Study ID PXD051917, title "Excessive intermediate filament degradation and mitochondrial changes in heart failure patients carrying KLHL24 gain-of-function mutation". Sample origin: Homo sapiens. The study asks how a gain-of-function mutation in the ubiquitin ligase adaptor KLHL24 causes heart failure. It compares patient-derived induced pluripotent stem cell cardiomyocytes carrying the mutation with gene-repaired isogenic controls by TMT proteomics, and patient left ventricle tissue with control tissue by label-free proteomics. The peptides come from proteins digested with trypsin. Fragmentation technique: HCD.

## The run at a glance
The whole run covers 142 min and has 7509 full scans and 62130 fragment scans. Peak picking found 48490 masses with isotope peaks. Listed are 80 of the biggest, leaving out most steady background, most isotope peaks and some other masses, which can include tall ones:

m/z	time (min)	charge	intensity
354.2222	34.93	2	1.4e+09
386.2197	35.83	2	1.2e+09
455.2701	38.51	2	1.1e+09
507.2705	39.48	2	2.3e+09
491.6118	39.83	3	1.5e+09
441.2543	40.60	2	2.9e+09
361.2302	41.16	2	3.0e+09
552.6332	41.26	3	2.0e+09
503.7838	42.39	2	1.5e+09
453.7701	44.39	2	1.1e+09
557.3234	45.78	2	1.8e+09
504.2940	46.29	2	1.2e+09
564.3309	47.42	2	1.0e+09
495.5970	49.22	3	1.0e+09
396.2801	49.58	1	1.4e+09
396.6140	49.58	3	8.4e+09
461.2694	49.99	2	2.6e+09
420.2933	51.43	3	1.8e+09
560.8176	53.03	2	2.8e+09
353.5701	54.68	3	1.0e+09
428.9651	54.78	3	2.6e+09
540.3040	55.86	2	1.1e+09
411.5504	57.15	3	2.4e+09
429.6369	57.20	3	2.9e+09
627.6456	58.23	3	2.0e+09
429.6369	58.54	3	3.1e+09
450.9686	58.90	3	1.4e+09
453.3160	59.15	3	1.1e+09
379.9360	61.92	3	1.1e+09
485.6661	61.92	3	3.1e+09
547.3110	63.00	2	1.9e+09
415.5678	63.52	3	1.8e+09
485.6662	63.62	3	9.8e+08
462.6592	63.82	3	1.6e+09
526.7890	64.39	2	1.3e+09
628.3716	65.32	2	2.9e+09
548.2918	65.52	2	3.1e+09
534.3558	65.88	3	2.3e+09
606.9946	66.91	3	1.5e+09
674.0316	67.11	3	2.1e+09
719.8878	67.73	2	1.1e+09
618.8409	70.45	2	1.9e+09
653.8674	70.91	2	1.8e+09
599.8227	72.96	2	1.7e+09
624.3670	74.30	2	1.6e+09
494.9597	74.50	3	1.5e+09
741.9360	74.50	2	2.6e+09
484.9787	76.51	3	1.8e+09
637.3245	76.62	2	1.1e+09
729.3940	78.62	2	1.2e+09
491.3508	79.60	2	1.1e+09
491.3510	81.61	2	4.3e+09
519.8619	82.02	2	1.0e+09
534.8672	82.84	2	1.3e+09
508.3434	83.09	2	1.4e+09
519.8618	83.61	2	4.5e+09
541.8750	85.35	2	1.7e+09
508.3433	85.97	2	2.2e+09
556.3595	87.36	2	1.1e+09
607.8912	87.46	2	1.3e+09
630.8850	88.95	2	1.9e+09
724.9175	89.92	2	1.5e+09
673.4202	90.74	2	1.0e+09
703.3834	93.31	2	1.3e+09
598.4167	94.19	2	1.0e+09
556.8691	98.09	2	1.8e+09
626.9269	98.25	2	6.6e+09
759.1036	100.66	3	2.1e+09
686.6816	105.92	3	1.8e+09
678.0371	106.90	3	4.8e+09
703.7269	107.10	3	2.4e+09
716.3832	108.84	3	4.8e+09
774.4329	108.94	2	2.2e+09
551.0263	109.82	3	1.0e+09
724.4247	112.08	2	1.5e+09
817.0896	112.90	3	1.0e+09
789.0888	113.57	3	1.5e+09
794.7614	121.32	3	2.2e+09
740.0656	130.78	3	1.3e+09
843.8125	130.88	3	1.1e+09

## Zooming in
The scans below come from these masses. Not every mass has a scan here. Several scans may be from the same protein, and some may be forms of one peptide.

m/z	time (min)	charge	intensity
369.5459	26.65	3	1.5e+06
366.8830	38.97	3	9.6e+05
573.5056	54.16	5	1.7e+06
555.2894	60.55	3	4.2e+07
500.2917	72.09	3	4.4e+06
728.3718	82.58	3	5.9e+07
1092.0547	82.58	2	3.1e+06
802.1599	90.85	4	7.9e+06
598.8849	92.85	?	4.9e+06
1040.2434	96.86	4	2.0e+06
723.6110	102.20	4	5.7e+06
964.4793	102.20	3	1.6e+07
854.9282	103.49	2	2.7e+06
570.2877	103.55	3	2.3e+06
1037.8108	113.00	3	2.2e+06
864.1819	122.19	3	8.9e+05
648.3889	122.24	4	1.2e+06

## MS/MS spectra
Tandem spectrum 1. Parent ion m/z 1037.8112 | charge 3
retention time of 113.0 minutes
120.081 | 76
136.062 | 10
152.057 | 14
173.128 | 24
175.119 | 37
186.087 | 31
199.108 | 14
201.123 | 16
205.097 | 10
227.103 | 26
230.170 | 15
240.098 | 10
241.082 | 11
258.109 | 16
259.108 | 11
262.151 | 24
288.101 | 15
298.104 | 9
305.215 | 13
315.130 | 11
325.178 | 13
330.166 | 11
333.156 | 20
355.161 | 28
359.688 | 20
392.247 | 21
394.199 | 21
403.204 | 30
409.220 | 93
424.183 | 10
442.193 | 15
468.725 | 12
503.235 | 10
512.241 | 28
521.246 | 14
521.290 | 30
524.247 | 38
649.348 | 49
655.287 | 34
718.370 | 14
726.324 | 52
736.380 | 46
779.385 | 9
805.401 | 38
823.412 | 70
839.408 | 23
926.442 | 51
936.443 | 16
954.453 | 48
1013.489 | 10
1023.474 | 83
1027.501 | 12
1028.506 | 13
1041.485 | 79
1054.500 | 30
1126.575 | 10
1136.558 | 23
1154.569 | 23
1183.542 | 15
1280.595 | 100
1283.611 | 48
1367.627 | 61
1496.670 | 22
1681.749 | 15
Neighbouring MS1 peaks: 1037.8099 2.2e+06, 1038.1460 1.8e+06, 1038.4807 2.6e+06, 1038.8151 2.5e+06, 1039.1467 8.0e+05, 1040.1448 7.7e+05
Possible sequences:
* [TMTpro]-SEQSSMSIEFGQESPEQSLAMDFSR | very high
From: Microtubule-associated protein 1B (MAP1B, P46821)
What each peak is: 120.08: immonium F; 173.13: internal-SI-28; 175.12: y1; 186.09: internal-GQ; 199.11: internal-PE-28; 201.12: internal-SI; 205.10: internal-FG; 227.10: internal-PE; 240.10: internal-EQ-18; 258.11: internal-EQ; 262.15: y2; 305.22: tag ion; 315.13: internal-GQE; 330.17: internal-SIE; 333.16: internal-FGQ; 355.16: internal-PEQ; 392.25: b1; 403.20: internal-SLAM; 409.22: y3; 442.19: internal-QESP; 521.29: b2; 524.25: y4; 649.35: b3; 655.29: y5; 718.37: b4-18; 726.32: y6; 736.38: b4; 805.40: b5-18; 823.41: b5; 839.41: y7; 926.44: y8; 936.44: b6-18; 954.45: b6; 1013.49: a7; 1023.47: b7-18; 1041.49: b7; 1054.50: y9; 1126.58: a8; 1136.56: b8-18; 1154.57: b8; 1183.54: y10; 1280.60: y11; 1283.61: b9; 1367.63: y12; 1496.67: y13; 1681.75: y15

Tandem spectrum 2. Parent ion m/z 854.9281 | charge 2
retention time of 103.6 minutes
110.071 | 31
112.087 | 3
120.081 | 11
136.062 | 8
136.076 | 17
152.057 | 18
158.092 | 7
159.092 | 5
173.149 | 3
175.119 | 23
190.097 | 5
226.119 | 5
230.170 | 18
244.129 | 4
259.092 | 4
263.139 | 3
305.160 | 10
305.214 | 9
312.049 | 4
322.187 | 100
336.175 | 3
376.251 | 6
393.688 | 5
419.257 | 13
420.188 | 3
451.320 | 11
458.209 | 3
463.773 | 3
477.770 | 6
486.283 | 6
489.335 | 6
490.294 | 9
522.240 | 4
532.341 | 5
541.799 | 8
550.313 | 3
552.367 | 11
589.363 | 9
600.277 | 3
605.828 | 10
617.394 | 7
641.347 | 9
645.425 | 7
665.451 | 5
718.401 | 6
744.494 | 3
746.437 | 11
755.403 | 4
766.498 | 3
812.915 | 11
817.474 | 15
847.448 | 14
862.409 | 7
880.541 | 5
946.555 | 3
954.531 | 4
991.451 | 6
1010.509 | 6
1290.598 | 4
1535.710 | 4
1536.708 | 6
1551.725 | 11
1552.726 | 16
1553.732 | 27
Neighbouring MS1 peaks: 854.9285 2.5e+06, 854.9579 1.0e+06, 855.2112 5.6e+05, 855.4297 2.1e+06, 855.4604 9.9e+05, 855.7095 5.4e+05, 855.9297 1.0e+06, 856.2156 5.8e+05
Possible sequences:
* [TMTpro]-NAVEEYVYDFR | very high
From: Heat shock 70 kDa protein 4L (HSPA4L, O95757)
What each peak is: 112.09: immonium R-17; 120.08: immonium F; 136.08: immonium Y; 158.09: y1-17; 175.12: y1; 259.09: internal-EE; 263.14: internal-YV; 305.16: y2-17; 305.21: tag ion; 322.19: y2; 419.26: b1; 420.19: y3-17; 490.29: b2; 589.36: b3; 600.28: y4; 718.40: b4; 847.45: b5; 862.41: y6; 991.45: y7; 1010.51: b6; 1290.60: y10

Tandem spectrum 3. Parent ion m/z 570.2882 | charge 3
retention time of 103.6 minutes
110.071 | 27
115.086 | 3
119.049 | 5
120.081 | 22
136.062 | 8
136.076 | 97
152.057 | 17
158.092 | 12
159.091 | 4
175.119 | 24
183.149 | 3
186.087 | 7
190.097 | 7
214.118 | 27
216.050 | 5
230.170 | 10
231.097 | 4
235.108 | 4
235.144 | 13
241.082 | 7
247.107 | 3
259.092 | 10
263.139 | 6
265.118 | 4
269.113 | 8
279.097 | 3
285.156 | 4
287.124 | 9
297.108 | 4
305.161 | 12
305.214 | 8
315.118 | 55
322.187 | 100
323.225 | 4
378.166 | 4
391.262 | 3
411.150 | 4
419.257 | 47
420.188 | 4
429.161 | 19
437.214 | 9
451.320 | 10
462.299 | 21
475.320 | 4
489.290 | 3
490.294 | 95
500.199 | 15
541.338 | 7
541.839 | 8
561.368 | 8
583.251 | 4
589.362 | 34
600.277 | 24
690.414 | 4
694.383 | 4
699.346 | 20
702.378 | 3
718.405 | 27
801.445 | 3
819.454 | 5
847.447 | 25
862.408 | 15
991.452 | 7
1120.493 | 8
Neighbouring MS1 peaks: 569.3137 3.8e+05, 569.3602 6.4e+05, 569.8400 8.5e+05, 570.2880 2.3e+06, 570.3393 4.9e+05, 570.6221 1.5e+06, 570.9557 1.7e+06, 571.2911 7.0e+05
The same neutral mass as scan 2, in a different charge state and at about the same time. Shared peaks include scan 2's b3, b4, b5, y1, y2, y4, y6 and y7.
Possible sequences:
* [TMTpro]-NAVEEYVYDFR | very high
From: Heat shock 70 kDa protein 4L (HSPA4L, O95757)
What each peak is: 120.08: immonium F; 136.08: immonium Y; 158.09: y1-17; 175.12: y1; 231.10: internal-EE-28; 235.14: internal-YV-28; 241.08: internal-EE-18; 259.09: internal-EE; 263.14: internal-YV; 279.10: internal-YD; 305.16: y2-17; 305.21: tag ion; 322.19: y2; 378.17: internal-VYD; 391.26: a1; 419.26: b1; 420.19: y3-17; 437.21: y3; 462.30: a2; 490.29: b2; 561.37: a3; 583.25: y4-17; 589.36: b3; 600.28: y4; 690.41: a4; 699.35: y5; 718.41: b4; 819.45: a5; 847.45: b5; 862.41: y6; 991.45: y7; 1120.49: y8

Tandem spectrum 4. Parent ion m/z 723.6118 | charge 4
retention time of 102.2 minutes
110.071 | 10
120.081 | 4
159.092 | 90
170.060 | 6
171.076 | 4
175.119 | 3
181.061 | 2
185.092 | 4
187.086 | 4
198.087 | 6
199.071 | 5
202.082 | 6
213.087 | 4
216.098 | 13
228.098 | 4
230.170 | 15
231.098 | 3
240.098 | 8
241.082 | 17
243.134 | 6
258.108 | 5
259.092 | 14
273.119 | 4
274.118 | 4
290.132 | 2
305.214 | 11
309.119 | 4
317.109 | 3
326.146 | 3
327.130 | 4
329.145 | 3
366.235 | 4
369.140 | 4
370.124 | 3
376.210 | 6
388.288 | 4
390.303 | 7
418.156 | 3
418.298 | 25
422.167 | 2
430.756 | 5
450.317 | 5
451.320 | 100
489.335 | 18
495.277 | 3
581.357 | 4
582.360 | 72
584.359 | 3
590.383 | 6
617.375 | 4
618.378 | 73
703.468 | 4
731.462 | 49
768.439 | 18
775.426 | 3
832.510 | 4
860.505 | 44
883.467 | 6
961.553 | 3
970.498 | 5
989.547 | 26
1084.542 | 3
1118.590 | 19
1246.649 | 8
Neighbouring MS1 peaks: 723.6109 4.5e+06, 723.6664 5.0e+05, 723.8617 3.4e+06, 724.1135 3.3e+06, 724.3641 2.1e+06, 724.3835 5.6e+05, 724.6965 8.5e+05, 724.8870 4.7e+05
Possible sequences:
* [TMTpro]-IAELEEEQSQGSTTNSDWMK[TMTpro] | very high
From: Microtubule-associated protein 1B (MAP1B, P46821)
What each peak is: 159.09: immonium W; 198.09: internal-QS-18; 202.08: internal-NS; 216.10: internal-QS; 231.10: internal-EE-28; 240.10: internal-EQ-18; 241.08: internal-EE-18; 243.13: internal-EL; 258.11: internal-EQ; 259.09: internal-EE; 273.12: internal-SQG; 290.13: internal-STT; 305.21: tag ion; 317.11: internal-NSD; 376.21: y3-17^2; 390.30: a1; 418.16: internal-TNSD; 418.30: b1; 451.32: y1; 489.34: b2; 582.36: y2; 590.38: a3; 618.38: b3; 703.47: a4; 731.46: b4; 768.44: y3; 832.51: a5; 860.51: b5; 883.47: y4; 961.55: a6; 970.50: y5; 989.55: b6; 1084.54: y6; 1118.59: b7; 1246.65: b8

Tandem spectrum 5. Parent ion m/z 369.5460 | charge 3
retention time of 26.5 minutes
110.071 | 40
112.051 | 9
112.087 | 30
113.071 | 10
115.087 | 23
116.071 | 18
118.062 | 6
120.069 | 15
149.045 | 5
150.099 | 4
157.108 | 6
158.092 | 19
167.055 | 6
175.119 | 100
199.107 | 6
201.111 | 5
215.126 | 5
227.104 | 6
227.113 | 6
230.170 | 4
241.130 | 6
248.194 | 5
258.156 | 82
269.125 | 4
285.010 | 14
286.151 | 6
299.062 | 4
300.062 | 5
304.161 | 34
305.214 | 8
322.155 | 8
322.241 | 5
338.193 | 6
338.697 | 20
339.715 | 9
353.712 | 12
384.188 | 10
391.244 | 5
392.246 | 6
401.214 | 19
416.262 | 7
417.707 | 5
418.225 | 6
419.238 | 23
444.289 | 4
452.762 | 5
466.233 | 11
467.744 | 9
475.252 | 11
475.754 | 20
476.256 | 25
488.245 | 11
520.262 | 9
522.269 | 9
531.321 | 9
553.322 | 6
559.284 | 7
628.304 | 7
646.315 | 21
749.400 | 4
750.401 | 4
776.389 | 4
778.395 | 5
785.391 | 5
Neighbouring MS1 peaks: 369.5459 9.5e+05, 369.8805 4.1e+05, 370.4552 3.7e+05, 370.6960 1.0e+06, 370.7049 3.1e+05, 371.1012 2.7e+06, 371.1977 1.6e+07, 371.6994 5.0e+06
Possible sequences:
* [TMTpro]-RSASPER | very high
From: Serine/arginine-rich splicing factor 7 (SRSF7, Q16629)
What each peak is: 112.09: immonium R-17; 157.11: y1-18; 158.09: y1-17; 175.12: y1; 201.11: y3^2; 286.15: y2-18; 304.16: y2; 305.21: tag ion; 353.71: b4^2; 384.19: y3-17; 401.21: y3; 488.25: y4; 531.32: b2-17; 559.28: y5; 628.30: y6-18; 646.32: y6

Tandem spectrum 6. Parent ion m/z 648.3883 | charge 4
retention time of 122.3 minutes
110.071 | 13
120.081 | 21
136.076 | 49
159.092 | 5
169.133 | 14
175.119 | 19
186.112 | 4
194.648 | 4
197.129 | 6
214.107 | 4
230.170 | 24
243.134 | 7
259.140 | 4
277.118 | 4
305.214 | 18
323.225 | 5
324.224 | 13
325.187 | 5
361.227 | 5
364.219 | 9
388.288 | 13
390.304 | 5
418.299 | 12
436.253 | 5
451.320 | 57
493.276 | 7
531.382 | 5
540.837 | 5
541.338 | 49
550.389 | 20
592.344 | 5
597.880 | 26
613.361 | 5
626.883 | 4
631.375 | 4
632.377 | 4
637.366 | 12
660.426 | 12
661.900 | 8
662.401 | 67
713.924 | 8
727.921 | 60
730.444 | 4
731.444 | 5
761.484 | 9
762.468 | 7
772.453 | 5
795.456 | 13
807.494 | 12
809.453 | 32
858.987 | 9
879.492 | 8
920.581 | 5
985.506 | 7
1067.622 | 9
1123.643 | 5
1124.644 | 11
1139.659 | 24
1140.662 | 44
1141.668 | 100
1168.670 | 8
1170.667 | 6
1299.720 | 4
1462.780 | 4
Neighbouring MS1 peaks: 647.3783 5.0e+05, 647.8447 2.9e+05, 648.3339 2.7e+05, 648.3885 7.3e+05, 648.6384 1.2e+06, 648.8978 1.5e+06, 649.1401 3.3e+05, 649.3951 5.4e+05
Possible sequences:
* [TMTpro]-MGVGK[TMTpro]LEMYVLNPVK[TMTpro] | very high
From: Microtubule-associated protein 1B (MAP1B, P46821)
What each peak is: 136.08: immonium Y; 169.13: internal-PV-28; 197.13: internal-PV; 243.13: internal-LE; 305.21: tag ion; 324.22: y3^2; 325.19: internal-LNP; 436.25: b1; 451.32: y1; 493.28: b2; 541.34: b5^2; 550.39: y2; 592.34: b3; 597.88: b6^2; 662.40: b7^2; 727.92: b8^2; 761.48: y4; 809.45: b9^2; 858.99: b10^2

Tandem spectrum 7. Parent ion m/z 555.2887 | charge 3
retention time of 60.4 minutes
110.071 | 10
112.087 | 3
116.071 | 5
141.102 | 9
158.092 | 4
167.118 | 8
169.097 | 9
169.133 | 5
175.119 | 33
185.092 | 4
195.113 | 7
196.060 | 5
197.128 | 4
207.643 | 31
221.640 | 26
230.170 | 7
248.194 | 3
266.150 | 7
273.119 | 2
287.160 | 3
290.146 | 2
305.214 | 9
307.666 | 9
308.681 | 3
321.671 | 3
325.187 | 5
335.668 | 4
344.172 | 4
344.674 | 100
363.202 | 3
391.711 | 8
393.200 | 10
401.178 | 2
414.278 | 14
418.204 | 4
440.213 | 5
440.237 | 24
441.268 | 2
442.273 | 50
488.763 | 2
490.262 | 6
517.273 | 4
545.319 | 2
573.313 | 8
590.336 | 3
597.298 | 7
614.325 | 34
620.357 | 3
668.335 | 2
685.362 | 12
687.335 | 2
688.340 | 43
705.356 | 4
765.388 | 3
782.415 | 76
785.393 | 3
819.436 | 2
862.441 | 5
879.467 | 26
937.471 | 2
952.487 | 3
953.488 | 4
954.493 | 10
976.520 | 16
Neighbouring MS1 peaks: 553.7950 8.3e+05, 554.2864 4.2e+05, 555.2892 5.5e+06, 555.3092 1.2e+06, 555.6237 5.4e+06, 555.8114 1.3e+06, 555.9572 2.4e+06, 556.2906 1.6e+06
Possible sequences:
* [TMTpro]-HMDPPPAPVQDR | very high
From: Microtubule-associated protein 1B (MAP1B, P46821)
What each peak is: 110.07: immonium H; 112.09: immonium R-17; 141.10: internal-PA-28; 158.09: y1-17; 167.12: internal-PP-28; 169.10: internal-PA; 169.13: internal-PV-28; 175.12: y1; 195.11: internal-PP; 197.13: internal-PV; 221.64: b1^2; 266.15: internal-PPA; 273.12: y2-17; 287.16: b2^2; 290.15: y2; 305.21: tag ion; 307.67: y5^2; 325.19: internal-PVQ; 335.67: b3-18^2; 344.67: b3^2; 363.20: internal-PPPA; 391.71: y7^2; 393.20: b4^2; 401.18: y3-17; 414.28: a1; 418.20: y3; 440.21: internal-PVQD; 440.24: y8^2; 442.27: b1; 488.76: y9^2; 517.27: y4; 545.32: a2; 573.31: b2; 597.30: y5-17; 614.33: y5; 668.34: y6-17; 685.36: y6; 688.34: b3; 765.39: y7-17; 782.42: y7; 785.39: b4; 862.44: y8-17; 879.47: y8; 976.52: y9

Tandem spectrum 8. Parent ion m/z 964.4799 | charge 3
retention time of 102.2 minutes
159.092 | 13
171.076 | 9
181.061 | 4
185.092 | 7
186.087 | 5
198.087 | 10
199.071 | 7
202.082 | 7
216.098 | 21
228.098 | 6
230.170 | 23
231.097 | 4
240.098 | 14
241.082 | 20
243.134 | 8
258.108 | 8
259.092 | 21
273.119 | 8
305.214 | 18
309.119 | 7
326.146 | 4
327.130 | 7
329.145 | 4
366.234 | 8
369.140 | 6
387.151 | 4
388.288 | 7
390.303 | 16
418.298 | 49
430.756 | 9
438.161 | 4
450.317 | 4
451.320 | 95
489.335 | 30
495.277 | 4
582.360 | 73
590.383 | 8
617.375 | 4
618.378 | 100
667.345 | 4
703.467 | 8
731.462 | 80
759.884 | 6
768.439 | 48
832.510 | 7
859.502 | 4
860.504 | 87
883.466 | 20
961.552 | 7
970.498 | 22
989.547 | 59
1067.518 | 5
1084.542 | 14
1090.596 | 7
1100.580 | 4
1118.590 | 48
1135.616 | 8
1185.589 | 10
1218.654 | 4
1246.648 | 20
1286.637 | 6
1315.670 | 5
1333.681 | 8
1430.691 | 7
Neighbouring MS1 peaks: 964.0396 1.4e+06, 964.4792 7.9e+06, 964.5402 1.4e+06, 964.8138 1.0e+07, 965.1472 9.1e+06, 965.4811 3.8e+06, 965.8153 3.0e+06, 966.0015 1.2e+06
The same neutral mass as scan 4, in a different charge state and at about the same time. The peaks in common include that scan's b7, b8, y1, y2, y3, y4, y5 and y6.
Possible sequences:
* [TMTpro]-IAELEEEQSQGSTTNSDWMK[TMTpro] | very high
From: Microtubule-associated protein 1B (MAP1B, P46821)
What each peak is: 159.09: immonium W; 186.09: internal-QG; 198.09: internal-QS-18; 202.08: internal-NS; 216.10: internal-QS; 231.10: internal-EE-28; 240.10: internal-EQ-18; 241.08: internal-EE-18; 243.13: internal-EL; 258.11: internal-EQ; 259.09: internal-EE; 273.12: internal-SQG; 305.21: tag ion; 369.14: internal-EEQ-18; 387.15: internal-EEQ; 390.30: a1; 418.30: b1; 451.32: y1; 489.34: b2; 582.36: y2; 590.38: a3; 618.38: b3; 703.47: a4; 731.46: b4; 768.44: y3; 832.51: a5; 860.50: b5; 883.47: y4; 961.55: a6; 970.50: y5; 989.55: b6; 1067.52: y6-17; 1084.54: y6; 1090.60: a7; 1100.58: b7-18; 1118.59: b7; 1185.59: y7; 1218.65: a8; 1246.65: b8; 1286.64: y8; 1315.67: b9-18; 1333.68: b9; 1430.69: y10

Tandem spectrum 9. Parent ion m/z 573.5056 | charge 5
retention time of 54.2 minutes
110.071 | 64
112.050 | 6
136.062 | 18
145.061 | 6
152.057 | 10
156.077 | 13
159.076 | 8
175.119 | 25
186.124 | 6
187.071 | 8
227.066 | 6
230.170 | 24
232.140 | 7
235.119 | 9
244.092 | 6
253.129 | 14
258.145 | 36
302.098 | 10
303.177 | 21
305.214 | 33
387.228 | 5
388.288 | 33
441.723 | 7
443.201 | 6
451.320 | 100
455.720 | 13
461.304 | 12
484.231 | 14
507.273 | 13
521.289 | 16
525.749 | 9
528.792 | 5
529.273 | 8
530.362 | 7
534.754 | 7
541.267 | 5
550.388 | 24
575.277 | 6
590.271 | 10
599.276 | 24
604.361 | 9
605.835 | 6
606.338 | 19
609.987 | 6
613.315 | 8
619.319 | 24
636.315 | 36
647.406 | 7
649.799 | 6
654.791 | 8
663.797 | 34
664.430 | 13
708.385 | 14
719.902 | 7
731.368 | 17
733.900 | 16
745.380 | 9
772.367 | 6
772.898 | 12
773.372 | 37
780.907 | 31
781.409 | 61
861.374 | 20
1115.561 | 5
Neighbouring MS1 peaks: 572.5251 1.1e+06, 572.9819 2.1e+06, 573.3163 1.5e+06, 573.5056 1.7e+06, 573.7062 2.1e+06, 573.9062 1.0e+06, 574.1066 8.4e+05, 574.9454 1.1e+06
Possible sequences:
* [TMTpro]-TDDHHGTEEPK[TMTpro]QDTNVK[TMTpro] | very high
From: Zinc finger protein 281 (ZNF281, Q9Y2X9)
What each peak is: 110.07: immonium H; 159.08: internal-GT; 244.09: internal-QD; 305.21: tag ion; 451.32: y1; 455.72: b5^2; 484.23: b6^2; 521.29: b2; 525.75: b7-18^2; 530.36: internal-PK[TMTpro]; 534.75: b7^2; 550.39: y2; 590.27: b8-18^2; 599.28: b8^2; 619.32: b11^3; 636.32: b3; 647.41: y3-17; 654.79: b9-18^2; 663.80: b9^2; 664.43: y3; 745.38: a4; 773.37: b4

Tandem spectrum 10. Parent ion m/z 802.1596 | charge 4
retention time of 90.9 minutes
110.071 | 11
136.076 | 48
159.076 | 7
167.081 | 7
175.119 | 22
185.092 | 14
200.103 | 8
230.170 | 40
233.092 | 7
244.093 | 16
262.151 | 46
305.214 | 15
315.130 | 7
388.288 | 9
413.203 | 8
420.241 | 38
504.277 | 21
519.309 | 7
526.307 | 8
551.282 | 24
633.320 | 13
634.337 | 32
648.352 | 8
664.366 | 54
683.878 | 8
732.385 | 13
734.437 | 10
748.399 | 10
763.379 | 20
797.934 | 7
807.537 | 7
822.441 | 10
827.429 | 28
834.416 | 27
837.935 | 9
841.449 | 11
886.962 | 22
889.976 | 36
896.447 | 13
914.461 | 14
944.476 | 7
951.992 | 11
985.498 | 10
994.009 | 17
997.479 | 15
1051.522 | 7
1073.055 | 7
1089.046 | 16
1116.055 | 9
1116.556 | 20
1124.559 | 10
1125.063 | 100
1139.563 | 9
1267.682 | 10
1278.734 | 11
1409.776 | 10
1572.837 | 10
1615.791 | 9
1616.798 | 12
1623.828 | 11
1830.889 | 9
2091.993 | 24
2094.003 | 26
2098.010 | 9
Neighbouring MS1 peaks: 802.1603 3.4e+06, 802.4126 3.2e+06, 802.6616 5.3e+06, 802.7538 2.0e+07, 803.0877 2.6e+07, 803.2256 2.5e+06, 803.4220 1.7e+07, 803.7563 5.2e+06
Possible sequences:
* [TMTpro]-DMLYSAQDQAPSVEVTDEDTVK[TMTpro]R | very high
From: Solute carrier family 53 member 1 (XPR1, Q9UBH6)
What each peak is: 136.08: immonium Y; 175.12: y1; 305.21: tag ion; 315.13: internal-AQD; 413.20: internal-PSVE; 420.24: b1; 526.31: y6^2; 551.28: b2; 634.34: y8^2; 664.37: b3; 683.88: y9^2; 748.40: y10^2; 797.93: y11^2; 807.54: y4; 827.43: b4; 841.45: y12^2; 889.98: y13^2; 896.45: b5-18; 914.46: b5; 985.50: b6; 1267.68: y8
Probable second peptide in the scan: [TMTpro]-DVDEAYMNK[TMTpro]VELESR/3 at m/z 802.75, with 262.15: y2; 504.28: y4; 519.31: b2; 633.32: y5; 732.39: y6; 763.38: b4; 834.42: b5; 997.48: b6; 1278.73: y8; 1409.78: y9; 1572.84: y10

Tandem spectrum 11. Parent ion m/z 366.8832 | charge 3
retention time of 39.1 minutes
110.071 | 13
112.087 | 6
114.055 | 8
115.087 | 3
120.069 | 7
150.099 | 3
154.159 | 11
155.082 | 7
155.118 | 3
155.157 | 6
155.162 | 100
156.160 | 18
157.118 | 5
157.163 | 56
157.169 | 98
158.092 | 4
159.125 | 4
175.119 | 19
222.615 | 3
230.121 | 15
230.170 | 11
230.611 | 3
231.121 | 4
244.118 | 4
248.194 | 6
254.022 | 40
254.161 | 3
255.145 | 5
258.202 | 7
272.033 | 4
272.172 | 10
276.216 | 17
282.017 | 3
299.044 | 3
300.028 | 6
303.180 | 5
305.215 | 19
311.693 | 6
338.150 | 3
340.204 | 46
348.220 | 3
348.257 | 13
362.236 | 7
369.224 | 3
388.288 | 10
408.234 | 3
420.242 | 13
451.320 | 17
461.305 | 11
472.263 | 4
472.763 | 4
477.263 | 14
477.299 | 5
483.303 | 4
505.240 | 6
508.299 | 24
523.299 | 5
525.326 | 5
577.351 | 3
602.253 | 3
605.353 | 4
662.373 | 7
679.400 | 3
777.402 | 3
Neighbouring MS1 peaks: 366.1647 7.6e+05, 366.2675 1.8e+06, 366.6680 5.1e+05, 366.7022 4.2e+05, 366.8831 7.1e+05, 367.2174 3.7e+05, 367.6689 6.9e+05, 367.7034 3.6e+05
Possible sequences:
* [TMTpro]-DGPPRPR | very high
From: Proline-rich protein 12 (PRR12, Q9ULL5)
What each peak is: 112.09: immonium R-17; 158.09: y1-17; 175.12: y1; 254.16: y2-18; 255.15: y2-17; 272.17: y2; 303.18: y5-17^2; 305.22: tag ion; 311.69: y5^2; 340.20: y6^2; 408.23: internal-GPPR; 420.24: b1; 477.26: b2; 508.30: y4-17; 525.33: y4; 605.35: y5-17; 662.37: y6-17; 679.40: y6

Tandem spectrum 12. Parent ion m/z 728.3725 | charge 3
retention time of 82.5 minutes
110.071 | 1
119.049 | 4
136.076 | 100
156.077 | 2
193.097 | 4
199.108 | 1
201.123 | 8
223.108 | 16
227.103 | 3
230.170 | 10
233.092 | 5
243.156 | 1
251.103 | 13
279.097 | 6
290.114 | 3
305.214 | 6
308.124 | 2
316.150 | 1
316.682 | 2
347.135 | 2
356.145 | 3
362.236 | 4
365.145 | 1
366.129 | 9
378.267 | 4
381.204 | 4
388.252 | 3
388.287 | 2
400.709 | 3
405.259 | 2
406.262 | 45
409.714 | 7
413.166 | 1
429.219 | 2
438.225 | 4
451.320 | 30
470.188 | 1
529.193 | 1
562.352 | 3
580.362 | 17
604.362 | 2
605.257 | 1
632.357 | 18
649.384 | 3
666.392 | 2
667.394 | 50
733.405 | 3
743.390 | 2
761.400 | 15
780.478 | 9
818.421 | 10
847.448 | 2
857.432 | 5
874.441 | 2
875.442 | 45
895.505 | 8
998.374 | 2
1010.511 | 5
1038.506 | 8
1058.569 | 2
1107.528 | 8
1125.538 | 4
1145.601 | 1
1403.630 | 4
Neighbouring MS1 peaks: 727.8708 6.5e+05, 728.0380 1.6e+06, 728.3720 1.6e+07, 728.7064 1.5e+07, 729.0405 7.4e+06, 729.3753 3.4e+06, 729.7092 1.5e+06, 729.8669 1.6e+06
Possible sequences:
* [TMTpro]-TPEEGGYSYDISEK[TMTpro] | very high
From: Microtubule-associated protein 1B (MAP1B, P46821)
What each peak is: 136.08: immonium Y; 199.11: internal-PE-28; 201.12: internal-IS; 223.11: internal-YS-28; 227.10: internal-PE; 233.09: internal-YS-18; 251.10: internal-YS; 279.10: internal-YD; 290.11: internal-GYS-18; 305.21: tag ion; 308.12: internal-GYS; 316.15: internal-DIS; 356.15: internal-PEE; 365.15: internal-GGYS; 366.13: internal-SYD; 378.27: a1; 406.26: b1; 413.17: internal-PEEG; 451.32: y1; 470.19: internal-PEEGG; 529.19: internal-YSYD; 562.35: y2-18; 580.36: y2; 604.36: a3; 632.36: b3; 649.38: y3-18; 667.39: y3; 733.41: a4; 743.39: b4-18; 761.40: b4; 780.48: y4; 818.42: b5; 847.45: a6; 857.43: b6-18; 875.44: b6; 895.51: y5; 1010.51: a7; 1038.51: b7; 1058.57: y6; 1107.53: b8-18; 1125.54: b8; 1145.60: y7; 1403.63: b10

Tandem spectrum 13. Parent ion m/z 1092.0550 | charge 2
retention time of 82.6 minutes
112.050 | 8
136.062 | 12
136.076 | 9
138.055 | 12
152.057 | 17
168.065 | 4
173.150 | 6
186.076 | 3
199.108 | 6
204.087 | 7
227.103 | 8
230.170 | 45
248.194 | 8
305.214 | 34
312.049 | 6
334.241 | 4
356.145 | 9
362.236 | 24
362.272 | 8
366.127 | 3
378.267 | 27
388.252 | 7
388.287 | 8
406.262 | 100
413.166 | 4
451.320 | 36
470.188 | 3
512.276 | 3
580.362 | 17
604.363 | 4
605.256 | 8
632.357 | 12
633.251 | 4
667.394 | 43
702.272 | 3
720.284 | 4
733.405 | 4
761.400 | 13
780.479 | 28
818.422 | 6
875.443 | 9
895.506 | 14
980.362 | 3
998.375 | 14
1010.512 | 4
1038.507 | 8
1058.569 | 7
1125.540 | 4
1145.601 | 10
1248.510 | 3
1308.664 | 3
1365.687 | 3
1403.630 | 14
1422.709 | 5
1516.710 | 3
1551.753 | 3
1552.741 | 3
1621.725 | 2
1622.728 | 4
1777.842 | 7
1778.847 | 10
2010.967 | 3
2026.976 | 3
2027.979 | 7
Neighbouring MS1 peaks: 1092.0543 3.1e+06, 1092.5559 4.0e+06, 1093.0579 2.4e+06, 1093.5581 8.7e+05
The same neutral mass as scan 12, at another charge and at about the same time. Shared peaks include scan 12's b10, y1, y2, y3, y4, y5, y6 and y7.
Possible sequences:
* [TMTpro]-TPEEGGYSYDISEK[TMTpro] | very high
From: Microtubule-associated protein 1B (MAP1B, P46821)
What each peak is: 136.08: immonium Y; 199.11: internal-PE-28; 227.10: internal-PE; 305.21: tag ion; 356.15: internal-PEE; 366.13: internal-SYD; 378.27: a1; 406.26: b1; 413.17: internal-PEEG; 451.32: y1; 470.19: internal-PEEGG; 580.36: y2; 604.36: a3; 632.36: b3; 633.25: internal-PEEGGY; 667.39: y3; 733.41: a4; 761.40: b4; 780.48: y4; 818.42: b5; 875.44: b6; 895.51: y5; 1010.51: a7; 1038.51: b7; 1058.57: y6; 1125.54: b8; 1145.60: y7; 1308.66: y8; 1365.69: y9; 1403.63: b10; 1422.71: y10; 1516.71: b11; 1551.75: y11; 1777.84: y13; 1778.85: y13 isotope

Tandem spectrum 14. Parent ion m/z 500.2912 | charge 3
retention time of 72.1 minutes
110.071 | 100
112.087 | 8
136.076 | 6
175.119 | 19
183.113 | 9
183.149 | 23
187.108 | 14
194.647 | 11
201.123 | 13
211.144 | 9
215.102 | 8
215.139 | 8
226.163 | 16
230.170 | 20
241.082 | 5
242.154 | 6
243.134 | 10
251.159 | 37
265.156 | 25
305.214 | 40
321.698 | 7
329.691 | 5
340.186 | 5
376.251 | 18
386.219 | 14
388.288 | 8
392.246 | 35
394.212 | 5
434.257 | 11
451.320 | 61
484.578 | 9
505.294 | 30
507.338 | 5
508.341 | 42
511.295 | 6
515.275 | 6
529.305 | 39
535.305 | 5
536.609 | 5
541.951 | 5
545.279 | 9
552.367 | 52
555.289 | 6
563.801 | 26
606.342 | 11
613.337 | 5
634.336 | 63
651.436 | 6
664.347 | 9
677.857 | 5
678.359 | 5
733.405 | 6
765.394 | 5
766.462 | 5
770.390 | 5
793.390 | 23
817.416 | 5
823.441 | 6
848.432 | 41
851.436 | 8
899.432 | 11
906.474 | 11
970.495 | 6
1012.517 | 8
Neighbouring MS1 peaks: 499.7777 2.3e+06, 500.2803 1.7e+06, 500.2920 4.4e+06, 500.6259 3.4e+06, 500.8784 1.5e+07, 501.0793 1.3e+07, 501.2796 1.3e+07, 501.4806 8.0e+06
Possible sequences:
* [TMTpro]-AEEVDVTK[TMTpro] | very high
From: Microtubule-associated protein 1B (MAP1B, P46821)
What each peak is: 226.16: y1^2; 305.21: tag ion; 376.25: b1; 451.32: y1; 505.29: b2; 552.37: y2; 606.34: a3; 634.34: b3; 651.44: y3; 733.41: b4; 766.46: y4; 848.43: b5

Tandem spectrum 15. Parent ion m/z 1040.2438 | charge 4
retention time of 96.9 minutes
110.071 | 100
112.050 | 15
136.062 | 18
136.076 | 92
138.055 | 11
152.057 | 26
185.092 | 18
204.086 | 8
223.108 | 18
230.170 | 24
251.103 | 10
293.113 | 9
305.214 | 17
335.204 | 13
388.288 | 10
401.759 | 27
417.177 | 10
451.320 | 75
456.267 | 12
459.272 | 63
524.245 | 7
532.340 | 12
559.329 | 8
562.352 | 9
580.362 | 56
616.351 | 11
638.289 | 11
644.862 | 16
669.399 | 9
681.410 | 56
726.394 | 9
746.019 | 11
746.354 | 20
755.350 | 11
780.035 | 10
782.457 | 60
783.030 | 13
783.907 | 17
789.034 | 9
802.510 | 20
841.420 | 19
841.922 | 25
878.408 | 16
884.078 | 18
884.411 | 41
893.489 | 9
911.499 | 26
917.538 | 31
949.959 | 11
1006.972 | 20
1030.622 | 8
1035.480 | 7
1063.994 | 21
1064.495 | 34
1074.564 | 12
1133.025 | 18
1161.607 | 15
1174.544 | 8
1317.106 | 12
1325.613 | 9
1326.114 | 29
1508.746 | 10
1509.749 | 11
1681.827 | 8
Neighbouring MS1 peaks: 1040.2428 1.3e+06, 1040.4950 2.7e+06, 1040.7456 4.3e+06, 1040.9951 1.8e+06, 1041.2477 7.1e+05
Possible sequences:
* [TMTpro]-RLLDDISNGYDDSEDGGHTLGDPSYSYETTEK[TMTpro] | very high
From: Microtubule-associated protein 1B (MAP1B, P46821)
What each peak is: 110.07: immonium H; 136.08: immonium Y; 185.09: internal-PS; 223.11: internal-SY-28; 251.10: internal-SY; 293.11: internal-YE; 305.21: tag ion; 401.76: b4^2; 451.32: y1; 459.27: b5^2; 559.33: b7^2; 562.35: y2-18; 580.36: y2; 616.35: b8^2; 644.86: b9^2; 681.41: y3; 726.39: b10^2; 755.35: b18^3; 782.46: y4; 783.91: b11^2; 789.03: b19^3; 802.51: b4; 841.42: b12^2; 841.92: b12^2 isotope; 884.08: b22^3; 884.41: b22^3 isotope; 893.49: y5-18; 911.50: y5; 917.54: b5; 1006.97: b15^2; 1030.62: b6; 1035.48: b16^2; 1063.99: b17^2; 1064.50: b17^2 isotope; 1074.56: y6; 1317.11: b22-17^2; 1325.61: b22^2; 1508.75: y10; 1509.75: y10 isotope; 1681.83: b12

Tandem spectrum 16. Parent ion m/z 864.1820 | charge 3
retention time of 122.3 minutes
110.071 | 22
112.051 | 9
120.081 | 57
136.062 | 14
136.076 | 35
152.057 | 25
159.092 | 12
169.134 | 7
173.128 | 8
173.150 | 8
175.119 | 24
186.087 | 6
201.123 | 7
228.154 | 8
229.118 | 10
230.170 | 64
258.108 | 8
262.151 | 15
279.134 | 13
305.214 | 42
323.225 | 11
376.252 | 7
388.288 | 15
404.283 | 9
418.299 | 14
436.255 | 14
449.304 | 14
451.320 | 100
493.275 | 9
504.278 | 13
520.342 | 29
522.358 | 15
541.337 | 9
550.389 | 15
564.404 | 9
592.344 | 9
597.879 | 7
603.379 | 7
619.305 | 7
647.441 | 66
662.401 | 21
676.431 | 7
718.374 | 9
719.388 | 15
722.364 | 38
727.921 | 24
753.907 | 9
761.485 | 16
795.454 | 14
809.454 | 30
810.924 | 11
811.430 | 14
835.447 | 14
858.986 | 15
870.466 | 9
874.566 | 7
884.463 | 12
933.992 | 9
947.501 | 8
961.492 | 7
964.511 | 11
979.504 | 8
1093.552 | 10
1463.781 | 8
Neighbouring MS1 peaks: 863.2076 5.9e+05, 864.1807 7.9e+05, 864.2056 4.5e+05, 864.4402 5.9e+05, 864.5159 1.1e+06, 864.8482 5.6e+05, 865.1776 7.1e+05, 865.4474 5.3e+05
Same neutral mass as scan 6, at another charge and at about the same time. Recurring here: that scan's b6^2, b7^2, b8^2, b9^2, b10^2, y1, y2 and y4.
Possible sequences:
* [TMTpro]-MGVGK[TMTpro]LEMYVLNPVK[TMTpro] | very high
From: Microtubule-associated protein 1B (MAP1B, P46821)
What each peak is: 136.08: immonium Y; 305.21: tag ion; 436.26: b1; 451.32: y1; 493.28: b2; 541.34: b5^2; 550.39: y2; 592.34: b3; 597.88: b6^2; 647.44: y3; 662.40: b7^2; 727.92: b8^2; 761.49: y4; 809.45: b9^2; 858.99: b10^2; 874.57: y5

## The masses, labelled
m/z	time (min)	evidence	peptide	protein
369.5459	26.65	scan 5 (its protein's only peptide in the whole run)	[TMTpro]-RSASPER	SRSF7 (rests on one peptide)
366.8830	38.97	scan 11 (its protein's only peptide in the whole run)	[TMTpro]-DGPPRPR	PRR12 (rests on one peptide)
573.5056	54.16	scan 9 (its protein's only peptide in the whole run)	[TMTpro]-TDDHHGTEEPK[TMTpro]QDTNVK[TMTpro]	ZNF281 (rests on one peptide)
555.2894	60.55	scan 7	[TMTpro]-HMDPPPAPVQDR	MAP1B
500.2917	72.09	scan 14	[TMTpro]-AEEVDVTK[TMTpro]	MAP1B
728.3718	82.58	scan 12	[TMTpro]-TPEEGGYSYDISEK[TMTpro]	MAP1B
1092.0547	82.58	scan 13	[TMTpro]-TPEEGGYSYDISEK[TMTpro]	MAP1B
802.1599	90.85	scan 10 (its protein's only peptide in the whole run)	[TMTpro]-DMLYSAQDQAPSVEVTDEDTVK[TMTpro]R	XPR1 (rests on one peptide)
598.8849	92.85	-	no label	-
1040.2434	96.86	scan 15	[TMTpro]-RLLDDISNGYDDSEDGGHTLGDPSYSYETTEK[TMTpro]	MAP1B
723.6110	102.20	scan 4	[TMTpro]-IAELEEEQSQGSTTNSDWMK[TMTpro]	MAP1B
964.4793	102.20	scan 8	[TMTpro]-IAELEEEQSQGSTTNSDWMK[TMTpro]	MAP1B
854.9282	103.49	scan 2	[TMTpro]-NAVEEYVYDFR	HSPA4L
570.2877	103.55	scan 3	[TMTpro]-NAVEEYVYDFR	HSPA4L
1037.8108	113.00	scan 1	[TMTpro]-SEQSSMSIEFGQESPEQSLAMDFSR	MAP1B
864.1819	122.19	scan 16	[TMTpro]-MGVGK[TMTpro]LEMYVLNPVK[TMTpro]	MAP1B
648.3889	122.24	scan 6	[TMTpro]-MGVGK[TMTpro]LEMYVLNPVK[TMTpro]	MAP1B

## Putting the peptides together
- Scans 1, 4, 6, 7, 8, 12, 13, 14, 15 and 16: 7 peptides of Microtubule-associated protein 1B (MAP1B, P46821). These scans cover residues 328-347, 415-429, 845-852, 1640-1664, 1949-1962, 1982-2013 and 2197-2208 of its 2468 residues.